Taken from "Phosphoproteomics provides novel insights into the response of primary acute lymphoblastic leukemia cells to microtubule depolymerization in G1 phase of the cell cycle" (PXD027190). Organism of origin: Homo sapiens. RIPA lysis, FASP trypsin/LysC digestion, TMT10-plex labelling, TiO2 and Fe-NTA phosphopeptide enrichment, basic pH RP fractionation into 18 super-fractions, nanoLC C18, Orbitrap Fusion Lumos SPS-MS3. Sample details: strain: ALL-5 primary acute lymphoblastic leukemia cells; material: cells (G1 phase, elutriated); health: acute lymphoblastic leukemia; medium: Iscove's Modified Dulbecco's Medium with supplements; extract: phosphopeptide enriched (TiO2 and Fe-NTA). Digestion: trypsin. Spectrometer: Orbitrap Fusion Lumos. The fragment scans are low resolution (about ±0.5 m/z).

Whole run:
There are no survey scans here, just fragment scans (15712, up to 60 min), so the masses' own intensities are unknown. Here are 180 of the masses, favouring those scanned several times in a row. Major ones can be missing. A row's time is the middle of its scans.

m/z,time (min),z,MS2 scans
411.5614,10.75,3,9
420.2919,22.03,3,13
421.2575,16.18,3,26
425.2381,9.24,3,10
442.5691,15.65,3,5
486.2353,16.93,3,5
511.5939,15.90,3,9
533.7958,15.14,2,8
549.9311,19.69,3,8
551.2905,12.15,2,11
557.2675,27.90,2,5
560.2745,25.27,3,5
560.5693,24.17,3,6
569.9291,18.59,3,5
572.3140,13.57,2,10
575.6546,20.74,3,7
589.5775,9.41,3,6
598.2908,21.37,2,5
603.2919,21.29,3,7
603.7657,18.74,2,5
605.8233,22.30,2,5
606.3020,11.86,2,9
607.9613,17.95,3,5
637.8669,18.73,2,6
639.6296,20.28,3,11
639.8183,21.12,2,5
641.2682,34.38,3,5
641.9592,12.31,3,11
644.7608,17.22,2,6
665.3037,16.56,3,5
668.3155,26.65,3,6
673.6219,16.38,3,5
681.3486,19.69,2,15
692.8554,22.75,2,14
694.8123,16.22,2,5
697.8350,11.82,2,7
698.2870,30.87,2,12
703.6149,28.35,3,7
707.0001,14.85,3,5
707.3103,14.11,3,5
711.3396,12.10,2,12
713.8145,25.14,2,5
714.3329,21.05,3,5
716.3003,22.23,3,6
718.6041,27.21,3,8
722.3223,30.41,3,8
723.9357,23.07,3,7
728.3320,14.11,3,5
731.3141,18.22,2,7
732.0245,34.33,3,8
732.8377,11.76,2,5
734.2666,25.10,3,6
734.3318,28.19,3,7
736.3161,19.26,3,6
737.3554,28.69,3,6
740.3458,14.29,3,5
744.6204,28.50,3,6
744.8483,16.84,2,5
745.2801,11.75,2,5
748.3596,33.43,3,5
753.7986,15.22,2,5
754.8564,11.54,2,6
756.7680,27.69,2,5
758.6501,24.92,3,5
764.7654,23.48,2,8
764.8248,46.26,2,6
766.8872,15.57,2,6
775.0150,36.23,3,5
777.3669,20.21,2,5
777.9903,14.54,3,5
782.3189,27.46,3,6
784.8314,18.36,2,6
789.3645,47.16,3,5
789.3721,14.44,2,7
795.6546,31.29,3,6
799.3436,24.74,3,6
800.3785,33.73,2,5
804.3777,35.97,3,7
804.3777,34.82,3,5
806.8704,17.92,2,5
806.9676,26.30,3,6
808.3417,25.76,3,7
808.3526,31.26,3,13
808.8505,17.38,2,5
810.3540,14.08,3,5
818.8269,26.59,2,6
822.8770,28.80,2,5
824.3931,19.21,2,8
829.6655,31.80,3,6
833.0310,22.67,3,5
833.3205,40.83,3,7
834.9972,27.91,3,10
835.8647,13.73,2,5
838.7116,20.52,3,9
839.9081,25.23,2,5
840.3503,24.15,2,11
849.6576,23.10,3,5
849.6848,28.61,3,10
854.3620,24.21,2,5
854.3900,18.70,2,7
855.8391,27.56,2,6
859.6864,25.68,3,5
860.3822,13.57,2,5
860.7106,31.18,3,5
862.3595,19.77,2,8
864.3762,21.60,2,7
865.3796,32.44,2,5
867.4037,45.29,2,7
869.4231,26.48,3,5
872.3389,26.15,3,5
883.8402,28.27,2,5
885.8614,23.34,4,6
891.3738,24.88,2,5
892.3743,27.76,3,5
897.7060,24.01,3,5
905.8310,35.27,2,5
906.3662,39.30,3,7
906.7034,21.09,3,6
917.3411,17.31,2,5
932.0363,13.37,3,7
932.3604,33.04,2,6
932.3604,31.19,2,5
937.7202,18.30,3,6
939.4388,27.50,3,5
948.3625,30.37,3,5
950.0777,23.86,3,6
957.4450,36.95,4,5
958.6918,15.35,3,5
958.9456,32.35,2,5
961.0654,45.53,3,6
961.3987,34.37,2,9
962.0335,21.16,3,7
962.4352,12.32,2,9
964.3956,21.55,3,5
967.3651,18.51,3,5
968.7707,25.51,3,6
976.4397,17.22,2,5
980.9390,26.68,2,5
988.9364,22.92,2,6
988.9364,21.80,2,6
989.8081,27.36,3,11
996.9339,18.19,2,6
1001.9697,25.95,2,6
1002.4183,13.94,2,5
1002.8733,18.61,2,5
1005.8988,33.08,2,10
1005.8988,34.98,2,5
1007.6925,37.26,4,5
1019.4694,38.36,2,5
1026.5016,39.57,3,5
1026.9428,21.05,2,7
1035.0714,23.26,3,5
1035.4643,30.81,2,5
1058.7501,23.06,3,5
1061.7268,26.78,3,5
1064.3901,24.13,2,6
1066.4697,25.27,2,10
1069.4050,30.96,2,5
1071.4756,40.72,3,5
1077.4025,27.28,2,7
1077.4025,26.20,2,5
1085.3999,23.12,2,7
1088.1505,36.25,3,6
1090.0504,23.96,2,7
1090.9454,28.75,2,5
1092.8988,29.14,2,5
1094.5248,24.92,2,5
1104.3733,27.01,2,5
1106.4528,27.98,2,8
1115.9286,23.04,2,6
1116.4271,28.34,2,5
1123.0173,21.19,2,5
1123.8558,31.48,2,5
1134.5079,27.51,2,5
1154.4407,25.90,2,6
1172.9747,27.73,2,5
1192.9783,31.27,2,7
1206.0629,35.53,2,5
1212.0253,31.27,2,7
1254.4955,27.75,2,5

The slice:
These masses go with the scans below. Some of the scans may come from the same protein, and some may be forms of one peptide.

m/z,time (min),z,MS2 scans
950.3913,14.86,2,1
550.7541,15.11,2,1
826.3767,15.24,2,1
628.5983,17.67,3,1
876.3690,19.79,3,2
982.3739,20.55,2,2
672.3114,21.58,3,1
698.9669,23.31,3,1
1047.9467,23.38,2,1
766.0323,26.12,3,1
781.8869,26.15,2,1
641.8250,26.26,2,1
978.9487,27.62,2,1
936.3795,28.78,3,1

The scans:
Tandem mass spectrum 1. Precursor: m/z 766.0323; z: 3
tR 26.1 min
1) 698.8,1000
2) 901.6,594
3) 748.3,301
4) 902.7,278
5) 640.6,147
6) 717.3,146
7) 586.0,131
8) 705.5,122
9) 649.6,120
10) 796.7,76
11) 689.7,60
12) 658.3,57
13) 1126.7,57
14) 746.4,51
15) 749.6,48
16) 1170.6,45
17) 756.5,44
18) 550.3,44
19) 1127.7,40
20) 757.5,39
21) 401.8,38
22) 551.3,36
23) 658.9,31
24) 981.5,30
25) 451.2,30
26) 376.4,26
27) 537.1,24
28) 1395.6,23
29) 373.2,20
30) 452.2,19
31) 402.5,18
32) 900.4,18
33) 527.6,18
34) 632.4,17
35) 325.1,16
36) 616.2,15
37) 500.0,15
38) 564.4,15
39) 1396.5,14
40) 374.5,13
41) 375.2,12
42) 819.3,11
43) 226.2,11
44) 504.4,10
Potential peptides:
- [+229.1629]-SSSTLPVPQPSS[+79.9663]APPT[+79.9663]PTR, probability 50%
- [+229.1629]-SSSTLPVPQPS[+79.9663]SAPPT[+79.9663]PTR, probability 45%
From: Retinoblastoma-like protein 2 (RBL2, Q08999)
Identified fragments, assuming the first: y3 373.2; a2 376.4; y10^2+ 586.0; y11-H2O^2+ 640.6; y12-H3PO4^2+ or y11^2+ 649.6; b5 705.5; y6 748.3; y14^2+ 796.7; b7 901.6; b7 iso1 902.7; b9 1126.7; b9 iso1 1127.7; y10 1170.6; y12 1395.6; y12 iso1 1396.5

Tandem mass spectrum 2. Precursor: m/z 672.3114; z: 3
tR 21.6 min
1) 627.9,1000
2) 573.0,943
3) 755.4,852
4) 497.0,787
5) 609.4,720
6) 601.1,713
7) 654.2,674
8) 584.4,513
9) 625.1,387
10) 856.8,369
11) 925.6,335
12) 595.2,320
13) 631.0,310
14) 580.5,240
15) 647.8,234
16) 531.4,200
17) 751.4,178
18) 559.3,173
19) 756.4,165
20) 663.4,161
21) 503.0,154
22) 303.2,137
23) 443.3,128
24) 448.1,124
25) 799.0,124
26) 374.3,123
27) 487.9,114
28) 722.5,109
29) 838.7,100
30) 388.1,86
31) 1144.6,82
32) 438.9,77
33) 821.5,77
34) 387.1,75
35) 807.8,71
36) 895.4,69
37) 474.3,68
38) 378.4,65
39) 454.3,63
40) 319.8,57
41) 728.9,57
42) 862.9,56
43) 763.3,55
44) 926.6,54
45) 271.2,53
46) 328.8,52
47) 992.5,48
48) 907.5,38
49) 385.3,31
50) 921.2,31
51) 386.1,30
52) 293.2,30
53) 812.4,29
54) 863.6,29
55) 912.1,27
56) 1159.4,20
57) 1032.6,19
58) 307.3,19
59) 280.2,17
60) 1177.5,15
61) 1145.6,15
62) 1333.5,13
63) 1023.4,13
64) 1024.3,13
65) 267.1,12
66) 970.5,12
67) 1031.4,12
Potential peptides:
- [+229.1629]-QNSPVTS[+79.9663]PGSS[+79.9663]PLAQR, probability 95%
From: E3 ubiquitin-protein ligase CBL-B (CBLB, Q13191)
Identified fragments: y2 303.2; b4^2+ 328.8; y3 374.3; y9-H3PO4^2+ or y8^2+ 448.1; b2-H2O 454.3; y9-H2O^2+ 487.9; y9^2+ 497.0; a3 or y10-H3PO4^2+ 531.4; b3 559.3; y10^2+ or b9-H2O^2+ 580.5; y5 584.4; y11^2+ 631.0; y13^2+ 728.9; y6 751.4; b5 755.4; b5 iso1 756.4; y14-H2O^2+ 763.3; b14-H3PO4^2+ 807.8; b13-H2O^2+ 812.4; b14^2+ 856.8; y8 895.4; b15-H2O^2+ 912.1; b15^2+ 921.2; b7-H3PO4 925.6; b7-H3PO4 iso1 926.6; y9 992.5; y10 1159.4; b9 1177.5; b11-H3PO4 1333.5

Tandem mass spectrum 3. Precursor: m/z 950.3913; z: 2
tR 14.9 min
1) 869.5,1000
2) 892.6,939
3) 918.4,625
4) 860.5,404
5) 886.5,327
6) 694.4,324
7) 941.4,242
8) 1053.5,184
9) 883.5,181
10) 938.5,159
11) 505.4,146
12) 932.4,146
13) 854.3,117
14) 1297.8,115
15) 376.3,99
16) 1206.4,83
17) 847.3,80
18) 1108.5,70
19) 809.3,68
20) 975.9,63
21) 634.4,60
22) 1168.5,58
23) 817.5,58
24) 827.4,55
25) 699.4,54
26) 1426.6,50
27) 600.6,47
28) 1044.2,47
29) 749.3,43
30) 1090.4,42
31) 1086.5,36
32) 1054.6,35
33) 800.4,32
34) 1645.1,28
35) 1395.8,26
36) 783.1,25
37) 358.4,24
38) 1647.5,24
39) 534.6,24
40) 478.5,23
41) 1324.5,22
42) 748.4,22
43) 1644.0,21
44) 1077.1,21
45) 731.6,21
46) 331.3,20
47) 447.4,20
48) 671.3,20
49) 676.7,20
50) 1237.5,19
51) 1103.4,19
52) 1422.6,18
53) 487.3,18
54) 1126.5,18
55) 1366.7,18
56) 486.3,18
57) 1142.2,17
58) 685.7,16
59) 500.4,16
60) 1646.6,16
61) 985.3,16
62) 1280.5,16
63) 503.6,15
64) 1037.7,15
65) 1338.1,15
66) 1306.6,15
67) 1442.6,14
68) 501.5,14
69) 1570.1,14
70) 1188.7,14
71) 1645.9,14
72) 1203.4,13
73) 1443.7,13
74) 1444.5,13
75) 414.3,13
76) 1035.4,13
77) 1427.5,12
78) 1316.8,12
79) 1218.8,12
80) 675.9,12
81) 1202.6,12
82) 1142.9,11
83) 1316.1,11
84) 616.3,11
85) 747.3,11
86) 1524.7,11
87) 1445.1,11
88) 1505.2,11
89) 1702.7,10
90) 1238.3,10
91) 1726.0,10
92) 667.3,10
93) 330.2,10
Potential peptides:
- [+229.1629]-TM[+15.9949]SS[+79.9663]DDEDC[+57.0215]SAK[+229.1629], probability 60%
- [+229.1629]-TM[+15.9949]S[+79.9663]SDDEDC[+57.0215]SAK[+229.1629], probability 35%
From: Integrator complex subunit 10 (INTS10, Q9NVR2)
Identified fragments, assuming the first: b1 331.3; y1-H2O 358.4; y1 376.3; b4-H3PO4 634.4; y4 694.4; b5-H3PO4 749.3; y5 809.3; b5 847.3; y6 938.5; precursor-H2O^2+ 941.4; y7 1053.5; y7 iso1 1054.6; b8-H3PO4 1108.5; y8 1168.5; b8 1206.4; y10-H3PO4 1324.5; b11-H3PO4 1426.6; b11-H3PO4 iso1 1427.5

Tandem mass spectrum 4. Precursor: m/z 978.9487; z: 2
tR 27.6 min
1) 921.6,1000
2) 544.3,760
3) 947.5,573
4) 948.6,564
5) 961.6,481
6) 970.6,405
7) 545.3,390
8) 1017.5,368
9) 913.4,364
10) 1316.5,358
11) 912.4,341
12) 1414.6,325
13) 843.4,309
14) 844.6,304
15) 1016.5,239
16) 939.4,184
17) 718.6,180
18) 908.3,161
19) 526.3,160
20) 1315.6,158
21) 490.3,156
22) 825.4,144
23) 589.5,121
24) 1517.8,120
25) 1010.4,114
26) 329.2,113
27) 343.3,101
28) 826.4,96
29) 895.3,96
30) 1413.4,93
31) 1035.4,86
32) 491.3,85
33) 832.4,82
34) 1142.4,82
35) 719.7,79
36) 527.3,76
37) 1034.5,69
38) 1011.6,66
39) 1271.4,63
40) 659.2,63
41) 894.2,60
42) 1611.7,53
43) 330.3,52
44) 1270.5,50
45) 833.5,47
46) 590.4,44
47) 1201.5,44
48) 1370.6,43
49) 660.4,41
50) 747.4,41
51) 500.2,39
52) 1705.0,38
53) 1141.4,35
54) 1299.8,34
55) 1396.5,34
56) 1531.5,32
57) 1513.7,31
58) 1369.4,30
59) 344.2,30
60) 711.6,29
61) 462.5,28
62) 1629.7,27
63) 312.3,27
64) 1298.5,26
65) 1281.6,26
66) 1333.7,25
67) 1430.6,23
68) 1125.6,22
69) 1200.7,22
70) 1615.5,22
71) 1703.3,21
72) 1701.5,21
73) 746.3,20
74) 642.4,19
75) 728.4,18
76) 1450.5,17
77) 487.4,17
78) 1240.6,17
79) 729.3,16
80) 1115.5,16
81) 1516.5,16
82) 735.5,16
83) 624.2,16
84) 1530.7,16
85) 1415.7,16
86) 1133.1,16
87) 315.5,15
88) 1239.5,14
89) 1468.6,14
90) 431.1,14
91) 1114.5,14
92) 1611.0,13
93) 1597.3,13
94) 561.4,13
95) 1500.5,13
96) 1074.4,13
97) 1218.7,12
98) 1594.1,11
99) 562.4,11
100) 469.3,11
Potential peptides:
- [+229.1629]-LFVENDS[+79.9663]PSDGGTPGR, probability 98%
From: Retinoblastoma-like protein 2 (RBL2, Q08999)
Identified fragments: y3-NH3 312.3; y3 329.2; b1 343.3; a2 462.5; b2 490.3; y6-H2O 526.3; y6 544.3; b3 589.5; b3 iso1 590.4; y7 659.2; b4 718.6; b4 iso1 719.7; y9-H2O 825.4; b5 832.4; b5 iso1 833.5; y9 843.4; y10-H3PO4 912.4; b6 947.5; y10 1010.4; y10 iso1 1011.6; b7-H3PO4 1016.5; y11 1125.6; y12-H3PO4 1141.4; b9-H3PO4 1200.7; y13-H3PO4 1270.5; b9-NH3 1281.6; b9 1298.5; b10-H3PO4 1315.6; b13-H3PO4 1530.7; b13-NH3 1611.7

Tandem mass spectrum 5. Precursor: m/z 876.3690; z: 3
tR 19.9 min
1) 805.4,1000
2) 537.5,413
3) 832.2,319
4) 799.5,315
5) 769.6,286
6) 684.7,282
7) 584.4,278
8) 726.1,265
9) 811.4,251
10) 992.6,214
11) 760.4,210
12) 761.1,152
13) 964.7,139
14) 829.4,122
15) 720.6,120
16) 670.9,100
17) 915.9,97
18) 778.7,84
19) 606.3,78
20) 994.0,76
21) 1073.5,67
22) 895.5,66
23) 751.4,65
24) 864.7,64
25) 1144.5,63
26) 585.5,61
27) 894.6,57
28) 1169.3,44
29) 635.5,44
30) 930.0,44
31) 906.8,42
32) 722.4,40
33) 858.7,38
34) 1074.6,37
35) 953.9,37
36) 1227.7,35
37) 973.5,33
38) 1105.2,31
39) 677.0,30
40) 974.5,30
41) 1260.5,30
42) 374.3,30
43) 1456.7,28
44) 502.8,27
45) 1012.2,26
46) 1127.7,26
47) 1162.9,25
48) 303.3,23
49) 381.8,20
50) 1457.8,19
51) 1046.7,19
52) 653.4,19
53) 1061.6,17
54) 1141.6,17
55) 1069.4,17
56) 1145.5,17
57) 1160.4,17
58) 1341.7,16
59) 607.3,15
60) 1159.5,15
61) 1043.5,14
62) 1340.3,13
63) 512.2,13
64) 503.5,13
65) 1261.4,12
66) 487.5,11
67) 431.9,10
Relative to scan 2, the neutral mass is about 612.17 Da heavier. Recurring here: scan 2's y2, y3, y5, y6, y8, y9 and y10. Moved by the same mass, divided by the ion's charge: scan 2's b14^2+ to 1162.9 (b18^2+ here).
Potential peptides:
- [+229.1629]-C[+57.0215]TDRQNS[+79.9663]PVTS[+79.9663]PGSS[+79.9663]PLAQR, probability 75%
- [+229.1629]-C[+57.0215]TDRQNS[+79.9663]PVTS[+79.9663]PGS[+79.9663]SPLAQR, probability 25%
From: E3 ubiquitin-protein ligase CBL-B (CBLB, Q13191)
Identified fragments, assuming the first: y2 303.3; y3 374.3; b6^2+ 502.8; b7-H3PO4^2+ 537.5; y5 584.4; y5 iso1 585.5; b3 606.3; b3 iso1 607.3; b9-H3PO4^2+ 635.5; y6-H3PO4 653.4; b9^2+ 684.7; y13-NH3^2+ 720.6; b10-H2O^2+ 726.1; y6 751.4; b11-H3PO4^2+ 769.6; y9-H3PO4 894.6; y8 895.5; b14-H2O^2+ 930.0; b15-H3PO4^2+ 973.5; y9 992.6; y10-H3PO4 1061.6; b7-H3PO4 1073.5; b7-H3PO4 iso1 1074.6; b17^2+ 1127.7; y10 1159.5; b18^2+ 1162.9; y11 1260.5; y11 iso1 1261.4; y13 1456.7; y13 iso1 1457.8

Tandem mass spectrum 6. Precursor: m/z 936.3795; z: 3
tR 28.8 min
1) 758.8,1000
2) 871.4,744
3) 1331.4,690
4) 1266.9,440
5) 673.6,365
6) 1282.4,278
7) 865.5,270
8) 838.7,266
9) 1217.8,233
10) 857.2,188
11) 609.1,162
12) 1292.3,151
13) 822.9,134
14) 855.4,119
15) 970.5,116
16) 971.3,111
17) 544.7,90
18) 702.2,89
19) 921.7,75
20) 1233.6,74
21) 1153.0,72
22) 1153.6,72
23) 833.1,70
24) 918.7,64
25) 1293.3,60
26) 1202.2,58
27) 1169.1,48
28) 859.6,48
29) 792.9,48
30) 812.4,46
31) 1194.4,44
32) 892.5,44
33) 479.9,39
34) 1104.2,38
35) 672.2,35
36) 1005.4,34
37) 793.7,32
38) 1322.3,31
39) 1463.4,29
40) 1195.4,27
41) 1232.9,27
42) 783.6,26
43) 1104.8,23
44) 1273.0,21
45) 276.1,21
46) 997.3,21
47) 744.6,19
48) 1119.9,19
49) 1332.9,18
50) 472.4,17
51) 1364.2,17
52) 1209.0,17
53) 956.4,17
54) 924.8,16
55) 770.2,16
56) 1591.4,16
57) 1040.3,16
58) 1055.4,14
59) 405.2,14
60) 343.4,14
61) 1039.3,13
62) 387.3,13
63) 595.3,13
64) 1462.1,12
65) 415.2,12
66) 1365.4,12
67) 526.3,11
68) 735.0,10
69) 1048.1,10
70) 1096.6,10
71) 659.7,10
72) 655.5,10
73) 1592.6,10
Potential peptides: unidentified

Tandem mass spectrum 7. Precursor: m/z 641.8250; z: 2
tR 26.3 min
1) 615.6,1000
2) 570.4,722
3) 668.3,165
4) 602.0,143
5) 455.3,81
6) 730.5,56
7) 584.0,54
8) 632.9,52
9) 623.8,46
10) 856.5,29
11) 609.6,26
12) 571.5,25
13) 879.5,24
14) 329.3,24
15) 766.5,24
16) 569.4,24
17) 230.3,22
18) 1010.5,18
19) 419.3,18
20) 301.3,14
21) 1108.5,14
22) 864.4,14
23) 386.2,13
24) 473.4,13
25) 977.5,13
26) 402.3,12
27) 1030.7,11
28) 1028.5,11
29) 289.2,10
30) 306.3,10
Potential peptides:
- [+229.1629]-VGS[+79.9663]DPVLMR, probability 99%
From: E3 ubiquitin-protein ligase CBL-B (CBLB, Q13191)
Identified fragments: a1 301.3; y2 306.3; b1 329.3; y3 419.3; b3-H3PO4 455.3; b4-H3PO4 570.4; b4-H3PO4 iso1 571.5; y5 615.6; precursor-H2O^2+ 632.9; b4 668.3; y6 730.5; b6-H3PO4 766.5; y8-H3PO4 856.5; b7 977.5; b8-H3PO4 1010.5

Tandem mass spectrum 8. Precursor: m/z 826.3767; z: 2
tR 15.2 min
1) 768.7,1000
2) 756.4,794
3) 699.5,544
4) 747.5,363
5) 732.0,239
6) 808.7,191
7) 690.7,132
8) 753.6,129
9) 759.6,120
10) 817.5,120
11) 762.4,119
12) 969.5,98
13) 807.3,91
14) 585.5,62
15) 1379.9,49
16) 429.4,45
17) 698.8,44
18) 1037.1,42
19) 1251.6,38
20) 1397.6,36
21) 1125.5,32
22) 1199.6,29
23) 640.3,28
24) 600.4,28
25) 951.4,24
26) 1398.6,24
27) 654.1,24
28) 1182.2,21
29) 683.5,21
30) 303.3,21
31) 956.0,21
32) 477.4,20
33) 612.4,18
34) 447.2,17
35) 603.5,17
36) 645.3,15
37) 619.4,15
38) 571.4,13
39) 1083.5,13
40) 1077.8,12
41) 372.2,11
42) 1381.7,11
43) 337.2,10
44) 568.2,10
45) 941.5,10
Potential peptides:
- [+229.1629]-SC[+57.0215]YLSERGS[+79.9663]QR, probability 85%
From: Sentrin-specific protease 7 (SENP7, Q9BQF6)
Identified fragments: y2 303.3; y3-H3PO4 372.2; y4-H3PO4 429.4; y5-H3PO4 585.5; b3 640.3; y5 683.5; b10-H3PO4^2+ 690.7; b4 753.6; precursor-H2O^2+ 817.5; b6-H2O 951.4; b6 969.5; b7 1125.5; b9-H3PO4 1251.6

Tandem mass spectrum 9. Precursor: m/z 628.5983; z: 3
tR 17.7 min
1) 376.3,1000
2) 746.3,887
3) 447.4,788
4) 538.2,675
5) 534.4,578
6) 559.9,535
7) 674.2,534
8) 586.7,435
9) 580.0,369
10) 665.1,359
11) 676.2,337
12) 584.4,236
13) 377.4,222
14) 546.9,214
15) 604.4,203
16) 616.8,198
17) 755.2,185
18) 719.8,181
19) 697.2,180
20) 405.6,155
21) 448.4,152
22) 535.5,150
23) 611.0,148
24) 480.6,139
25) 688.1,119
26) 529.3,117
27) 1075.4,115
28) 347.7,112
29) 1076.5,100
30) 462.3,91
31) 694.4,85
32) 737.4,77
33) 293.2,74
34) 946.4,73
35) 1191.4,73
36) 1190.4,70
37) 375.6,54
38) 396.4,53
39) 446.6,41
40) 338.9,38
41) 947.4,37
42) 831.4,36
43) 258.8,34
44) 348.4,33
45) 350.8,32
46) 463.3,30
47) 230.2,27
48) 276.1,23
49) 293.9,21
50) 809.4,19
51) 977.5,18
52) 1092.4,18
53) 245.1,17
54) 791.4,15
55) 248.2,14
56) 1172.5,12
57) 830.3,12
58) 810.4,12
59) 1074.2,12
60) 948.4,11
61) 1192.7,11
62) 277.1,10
Potential peptides:
- [+229.1629]-TMS[+79.9663]SDDEDC[+57.0215]SAK[+229.1629], probability 50%
- [+229.1629]-TMSS[+79.9663]DDEDC[+57.0215]SAK[+229.1629], probability 40%
From: Integrator complex subunit 10 (INTS10, Q9NVR2)
Identified fragments, assuming the first: y4^2+ 347.7; y1 376.3; y1 iso1 377.4; y5^2+ 405.6; y2 447.4; y2 iso1 448.4; b2 462.3; b2 iso1 463.3; b7-H2O^2+ 529.3; y3 534.4; y3 iso1 535.5; b7^2+ 538.2; b8-H3PO4^2+ 546.9; b8-H2O^2+ 586.7; b9^2+ 676.2; y4 694.4; b11^2+ 755.2; b5 831.4; b6 946.4; b6 iso1 947.4; b7-H3PO4 977.5; b7 1075.4; b8-H3PO4 1092.4; b8 1190.4

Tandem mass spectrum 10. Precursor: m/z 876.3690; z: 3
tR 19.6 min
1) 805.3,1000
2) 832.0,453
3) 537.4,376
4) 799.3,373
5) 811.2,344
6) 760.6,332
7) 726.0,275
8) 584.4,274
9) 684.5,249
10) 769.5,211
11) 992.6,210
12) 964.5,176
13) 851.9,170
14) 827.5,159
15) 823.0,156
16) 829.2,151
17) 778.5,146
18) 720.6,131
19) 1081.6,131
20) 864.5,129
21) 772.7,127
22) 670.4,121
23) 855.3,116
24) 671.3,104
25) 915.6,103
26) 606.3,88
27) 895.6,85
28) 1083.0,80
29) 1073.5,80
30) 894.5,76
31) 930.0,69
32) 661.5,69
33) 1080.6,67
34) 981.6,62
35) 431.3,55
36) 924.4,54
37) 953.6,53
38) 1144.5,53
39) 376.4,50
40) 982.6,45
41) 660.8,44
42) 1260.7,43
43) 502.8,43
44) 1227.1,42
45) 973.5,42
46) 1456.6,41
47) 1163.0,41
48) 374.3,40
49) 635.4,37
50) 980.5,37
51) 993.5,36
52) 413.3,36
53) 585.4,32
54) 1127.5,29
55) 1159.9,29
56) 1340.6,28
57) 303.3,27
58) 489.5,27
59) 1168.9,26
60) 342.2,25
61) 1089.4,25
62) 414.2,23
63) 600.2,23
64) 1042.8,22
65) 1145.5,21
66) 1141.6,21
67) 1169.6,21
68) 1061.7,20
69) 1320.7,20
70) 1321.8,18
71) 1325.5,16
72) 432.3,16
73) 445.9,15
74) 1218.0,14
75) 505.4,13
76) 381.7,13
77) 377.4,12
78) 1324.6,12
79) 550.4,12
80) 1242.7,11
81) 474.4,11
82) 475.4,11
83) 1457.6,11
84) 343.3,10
Potential peptides:
- [+229.1629]-C[+57.0215]TDRQNS[+79.9663]PVTS[+79.9663]PGS[+79.9663]SPLAQR, probability 50%
- [+229.1629]-C[+57.0215]TDRQNS[+79.9663]PVT[+79.9663]SPGS[+79.9663]SPLAQR, probability 25%
- [+229.1629]-C[+57.0215]TDRQNS[+79.9663]PVTS[+79.9663]PGSS[+79.9663]PLAQR, probability 15%
- [+229.1629]-C[+57.0215]TDRQNS[+79.9663]PVT[+79.9663]SPGSS[+79.9663]PLAQR, probability 5%
From: E3 ubiquitin-protein ligase CBL-B (CBLB, Q13191)
Identified fragments, assuming the first: y2 303.3; y3 374.3; b6^2+ 502.8; b7-H3PO4^2+ 537.4; y5 584.4; y5 iso1 585.4; b3 606.3; b9^2+ 684.5; b10-H2O^2+ 726.0; b11-H3PO4^2+ 769.5; y9-H3PO4 894.5; y8 or b13^2+ 895.6; b14-H3PO4^2+ 930.0; b15-H3PO4^2+ 973.5; y9 992.6; y9 iso1 993.5; y10-H3PO4 1061.7; b7-H3PO4 1073.5; b17^2+ 1127.5; b18^2+ 1163.0; b19^2+ 1227.1; y11 1260.7; y13 1456.6; y13 iso1 1457.6

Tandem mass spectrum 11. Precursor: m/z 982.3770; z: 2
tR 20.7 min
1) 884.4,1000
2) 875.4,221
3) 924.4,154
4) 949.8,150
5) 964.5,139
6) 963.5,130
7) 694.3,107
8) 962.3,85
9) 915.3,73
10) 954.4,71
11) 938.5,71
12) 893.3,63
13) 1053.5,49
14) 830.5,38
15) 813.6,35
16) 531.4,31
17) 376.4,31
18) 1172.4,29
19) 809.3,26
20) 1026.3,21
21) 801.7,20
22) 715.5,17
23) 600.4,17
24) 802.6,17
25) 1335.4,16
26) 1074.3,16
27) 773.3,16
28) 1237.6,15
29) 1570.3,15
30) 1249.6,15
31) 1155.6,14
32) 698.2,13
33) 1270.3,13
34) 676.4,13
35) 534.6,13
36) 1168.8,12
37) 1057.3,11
Potential peptides:
- [+229.1629]-TMS[+79.9663]S[+79.9663]DDEDC[+57.0215]SAK[+229.1629], probability 55%
- [+229.1629]-T[+79.9663]MSS[+79.9663]DDEDC[+57.0215]SAK[+229.1629], probability 40%
From: Integrator complex subunit 10 (INTS10, Q9NVR2)
Identified fragments, assuming the first: y1 376.4; b3-H3PO4 531.4; y4 694.3; b4-H3PO4 698.2; y5 809.3; b5-H3PO4 813.6; b5-H2O 893.3; y6 938.5; b6 1026.3; y7 1053.5; b7-H3PO4 1057.3; b8-H3PO4 1172.4; y9-H3PO4 1237.6; b8 1270.3

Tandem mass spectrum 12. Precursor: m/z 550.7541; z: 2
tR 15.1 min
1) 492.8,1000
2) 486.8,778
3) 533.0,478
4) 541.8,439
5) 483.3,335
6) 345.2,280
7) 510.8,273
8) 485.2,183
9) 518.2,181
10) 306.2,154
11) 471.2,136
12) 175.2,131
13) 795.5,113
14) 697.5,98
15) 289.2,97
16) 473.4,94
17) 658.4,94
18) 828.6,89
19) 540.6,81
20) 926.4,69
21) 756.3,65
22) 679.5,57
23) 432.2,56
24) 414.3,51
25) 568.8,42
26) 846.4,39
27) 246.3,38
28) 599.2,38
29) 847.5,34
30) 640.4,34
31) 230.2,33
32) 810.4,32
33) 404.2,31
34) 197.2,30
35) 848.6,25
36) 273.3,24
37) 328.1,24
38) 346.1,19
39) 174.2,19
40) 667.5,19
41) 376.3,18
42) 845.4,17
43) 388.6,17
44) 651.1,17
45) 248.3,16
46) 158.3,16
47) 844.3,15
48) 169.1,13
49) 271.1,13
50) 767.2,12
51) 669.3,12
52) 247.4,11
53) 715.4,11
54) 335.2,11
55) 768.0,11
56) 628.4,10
Potential peptides:
- [+229.1629]-DSS[+79.9663]PVMR, probability 98%
From: Retinoblastoma-like protein 2 (RBL2, Q08999)
Identified fragments: y1 175.2; y2-NH3 289.2; y2 306.2; b1 345.2; a2 404.2; b2-H2O 414.3; b2 432.2; y4-NH3 485.2; precursor-H2O^2+ 541.8; b3 599.2; y6-H3PO4 658.4; b5-H3PO4 697.5; y6 756.3; b5 795.5; b6 926.4

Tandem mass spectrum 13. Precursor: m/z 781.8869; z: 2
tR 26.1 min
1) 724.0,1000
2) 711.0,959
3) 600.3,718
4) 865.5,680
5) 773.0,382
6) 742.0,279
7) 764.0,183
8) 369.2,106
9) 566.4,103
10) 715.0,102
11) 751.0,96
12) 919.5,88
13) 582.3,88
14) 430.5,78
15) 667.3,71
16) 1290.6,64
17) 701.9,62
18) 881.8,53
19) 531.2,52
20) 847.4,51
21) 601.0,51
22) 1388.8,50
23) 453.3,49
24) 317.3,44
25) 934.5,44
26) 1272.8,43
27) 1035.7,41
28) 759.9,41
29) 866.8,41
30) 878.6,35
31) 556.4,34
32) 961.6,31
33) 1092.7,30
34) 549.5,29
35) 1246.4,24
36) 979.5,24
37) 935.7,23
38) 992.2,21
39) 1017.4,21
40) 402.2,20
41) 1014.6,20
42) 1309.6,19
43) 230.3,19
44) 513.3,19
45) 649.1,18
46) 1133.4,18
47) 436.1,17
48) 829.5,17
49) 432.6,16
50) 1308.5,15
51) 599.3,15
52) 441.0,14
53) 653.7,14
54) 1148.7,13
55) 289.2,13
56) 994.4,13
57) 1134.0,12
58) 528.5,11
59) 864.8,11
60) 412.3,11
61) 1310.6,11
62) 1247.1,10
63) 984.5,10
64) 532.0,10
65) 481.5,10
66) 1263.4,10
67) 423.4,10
Potential peptides:
- [+229.1629]-SITS[+79.9663]PTTLYDR, probability 99%
From: Retinoblastoma-like protein 2 (RBL2, Q08999)
Identified fragments: b1 317.3; b2 430.5; y3 453.3; y4 566.4; b4-H3PO4 600.3; y5 667.3; precursor-H2O^2+ 773.0; y7-H2O 847.4; y7 865.5; b6-H2O 878.6; y8-H3PO4 934.5; y8-H3PO4 iso1 935.7; b7-H2O 979.5; b8-H2O 1092.7; y10-H3PO4 1148.7; b10 1388.8

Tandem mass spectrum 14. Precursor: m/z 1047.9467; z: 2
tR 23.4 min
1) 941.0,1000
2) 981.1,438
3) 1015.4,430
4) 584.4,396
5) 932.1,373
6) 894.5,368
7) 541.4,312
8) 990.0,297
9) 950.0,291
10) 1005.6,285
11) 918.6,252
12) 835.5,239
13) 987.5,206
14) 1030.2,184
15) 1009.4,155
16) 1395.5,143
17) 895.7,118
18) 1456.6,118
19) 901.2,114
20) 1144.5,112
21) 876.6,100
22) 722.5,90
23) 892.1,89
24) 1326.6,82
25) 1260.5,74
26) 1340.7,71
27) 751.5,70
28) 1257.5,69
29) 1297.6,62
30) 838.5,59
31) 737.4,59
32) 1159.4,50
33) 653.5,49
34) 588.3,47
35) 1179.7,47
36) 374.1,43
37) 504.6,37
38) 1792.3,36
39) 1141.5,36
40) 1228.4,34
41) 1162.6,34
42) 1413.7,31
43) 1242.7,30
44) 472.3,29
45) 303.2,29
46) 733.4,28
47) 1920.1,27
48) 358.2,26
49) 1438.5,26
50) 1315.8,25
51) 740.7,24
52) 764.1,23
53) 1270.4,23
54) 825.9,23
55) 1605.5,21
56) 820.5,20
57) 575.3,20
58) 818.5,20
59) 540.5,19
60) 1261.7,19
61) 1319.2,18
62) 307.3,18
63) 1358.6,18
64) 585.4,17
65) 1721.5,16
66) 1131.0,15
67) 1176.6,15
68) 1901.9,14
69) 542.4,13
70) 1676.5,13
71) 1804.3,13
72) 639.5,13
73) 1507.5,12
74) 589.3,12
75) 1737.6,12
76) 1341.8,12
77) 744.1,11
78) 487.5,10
Relative to scan 2, the neutral mass is about 79.97 Da heavier. Recurring here: that scan's y2, y5 and y6. Moved by the same mass: scan 2's b5 to 835.5, b9 to 1257.5.
Potential peptides:
- [+229.1629]-QNS[+79.9663]PVTS[+79.9663]PGSS[+79.9663]PLAQR, probability 90%
From: E3 ubiquitin-protein ligase CBL-B (CBLB, Q13191)
Identified fragments: y2 303.2; b1 358.2; b2 472.3; b3-H3PO4 541.4; b3-H3PO4 iso1 542.4; y5 584.4; y5 iso1 585.4; y6-H3PO4 653.5; y6-H2O 733.4; b5-H3PO4 737.4; y6 751.5; b5 835.5; y9-H3PO4 894.5; y9-H3PO4 iso1 895.7; b6-H2O 918.6; b7-H3PO4 1005.6; y10-H2O 1141.5; y11-H3PO4 1162.6; b9 1257.5; y11 1260.5; y12-H3PO4 1261.7; b10-H2O 1326.6; y13-H3PO4 1358.6; b11-H3PO4 1413.7; y13 1456.6; y14-H2O 1605.5

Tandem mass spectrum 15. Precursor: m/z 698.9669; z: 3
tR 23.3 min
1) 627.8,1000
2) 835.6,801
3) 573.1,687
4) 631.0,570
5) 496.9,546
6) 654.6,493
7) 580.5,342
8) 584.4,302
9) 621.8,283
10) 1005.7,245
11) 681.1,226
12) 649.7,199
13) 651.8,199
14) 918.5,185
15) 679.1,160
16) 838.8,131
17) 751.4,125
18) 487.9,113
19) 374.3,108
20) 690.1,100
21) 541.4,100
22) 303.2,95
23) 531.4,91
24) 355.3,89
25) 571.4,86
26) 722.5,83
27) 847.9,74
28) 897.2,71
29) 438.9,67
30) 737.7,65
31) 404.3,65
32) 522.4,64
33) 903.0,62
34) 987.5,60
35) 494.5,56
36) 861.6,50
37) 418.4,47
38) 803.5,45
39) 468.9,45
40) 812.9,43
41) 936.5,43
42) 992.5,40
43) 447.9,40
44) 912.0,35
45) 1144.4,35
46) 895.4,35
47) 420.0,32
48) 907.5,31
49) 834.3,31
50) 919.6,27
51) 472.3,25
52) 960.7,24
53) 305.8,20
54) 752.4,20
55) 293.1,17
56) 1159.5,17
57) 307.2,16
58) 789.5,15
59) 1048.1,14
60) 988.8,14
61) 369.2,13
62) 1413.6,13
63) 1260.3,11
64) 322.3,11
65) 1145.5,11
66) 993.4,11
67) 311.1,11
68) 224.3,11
Same neutral mass as scan 14, in a different charge state and at about the same time. Recurring here: that scan's b2, b5, y2, y5 and y6.
Potential peptides:
- [+229.1629]-QNS[+79.9663]PVTS[+79.9663]PGSS[+79.9663]PLAQR, probability 95%
From: E3 ubiquitin-protein ligase CBL-B (CBLB, Q13191)
Identified fragments: y2 303.2; y3 374.3; y9-H3PO4^2+ 447.9; b2 472.3; y9-H2O^2+ 487.9; y9^2+ 496.9; y10-H3PO4^2+ 531.4; b3-H3PO4 541.4; y10-H2O^2+ 571.4; y10^2+ or b9-H3PO4^2+ 580.5; y5 584.4; y11-H2O^2+ 621.8; y11^2+ 631.0; y6 751.4; y6 iso1 752.4; y14-H2O^2+ 803.5; b5 835.6; b14-H3PO4^2+ 847.9; b13^2+ 861.6; y8 895.4; b15-H3PO4^2+ 912.0; b6-H2O 918.5; b6-H2O iso1 919.6; b6 936.5; y9 992.5; y9 iso1 993.4; b11-H3PO4 1413.6

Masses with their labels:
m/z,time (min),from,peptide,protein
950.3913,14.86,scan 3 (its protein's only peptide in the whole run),[+229.1629]-TM[+15.9949]SS[+79.9663]DDEDC[+57.0215]SAK[+229.1629] (site uncertain),INTS10 (rests on one peptide)
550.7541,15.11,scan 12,[+229.1629]-DSS[+79.9663]PVMR,RBL2
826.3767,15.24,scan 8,[+229.1629]-SC[+57.0215]YLSERGS[+79.9663]QR,SENP7
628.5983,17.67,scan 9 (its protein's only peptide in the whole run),[+229.1629]-TMS[+79.9663]SDDEDC[+57.0215]SAK[+229.1629] (site uncertain),INTS10 (rests on one peptide)
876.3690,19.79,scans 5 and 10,[+229.1629]-C[+57.0215]TDRQNS[+79.9663]PVTS[+79.9663]PGSS[+79.9663]PLAQR (site uncertain),CBLB
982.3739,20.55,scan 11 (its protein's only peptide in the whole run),[+229.1629]-TMS[+79.9663]S[+79.9663]DDEDC[+57.0215]SAK[+229.1629] (site uncertain),INTS10 (rests on one peptide)
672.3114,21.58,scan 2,[+229.1629]-QNSPVTS[+79.9663]PGSS[+79.9663]PLAQR,CBLB
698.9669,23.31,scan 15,[+229.1629]-QNS[+79.9663]PVTS[+79.9663]PGSS[+79.9663]PLAQR,CBLB
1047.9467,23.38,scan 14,[+229.1629]-QNS[+79.9663]PVTS[+79.9663]PGSS[+79.9663]PLAQR,CBLB
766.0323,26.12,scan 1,[+229.1629]-SSSTLPVPQPSS[+79.9663]APPT[+79.9663]PTR (site uncertain),RBL2
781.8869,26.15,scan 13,[+229.1629]-SITS[+79.9663]PTTLYDR,RBL2
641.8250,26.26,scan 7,[+229.1629]-VGS[+79.9663]DPVLMR,CBLB
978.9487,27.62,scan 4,[+229.1629]-LFVENDS[+79.9663]PSDGGTPGR,RBL2
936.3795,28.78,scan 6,unknown,-

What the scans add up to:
- Scans 1, 4, 12 and 13: 4 peptides of Retinoblastoma-like protein 2 (RBL2, Q08999). These scans cover residues 659-669, 682-697 and 964-989 of its 1139 residues.
- Scans 2, 5, 7, 10, 14 and 15: 3 peptides of E3 ubiquitin-protein ligase CBL-B (CBLB, Q13191). These scans cover residues 470-489 and 632-640 of its 982 residues.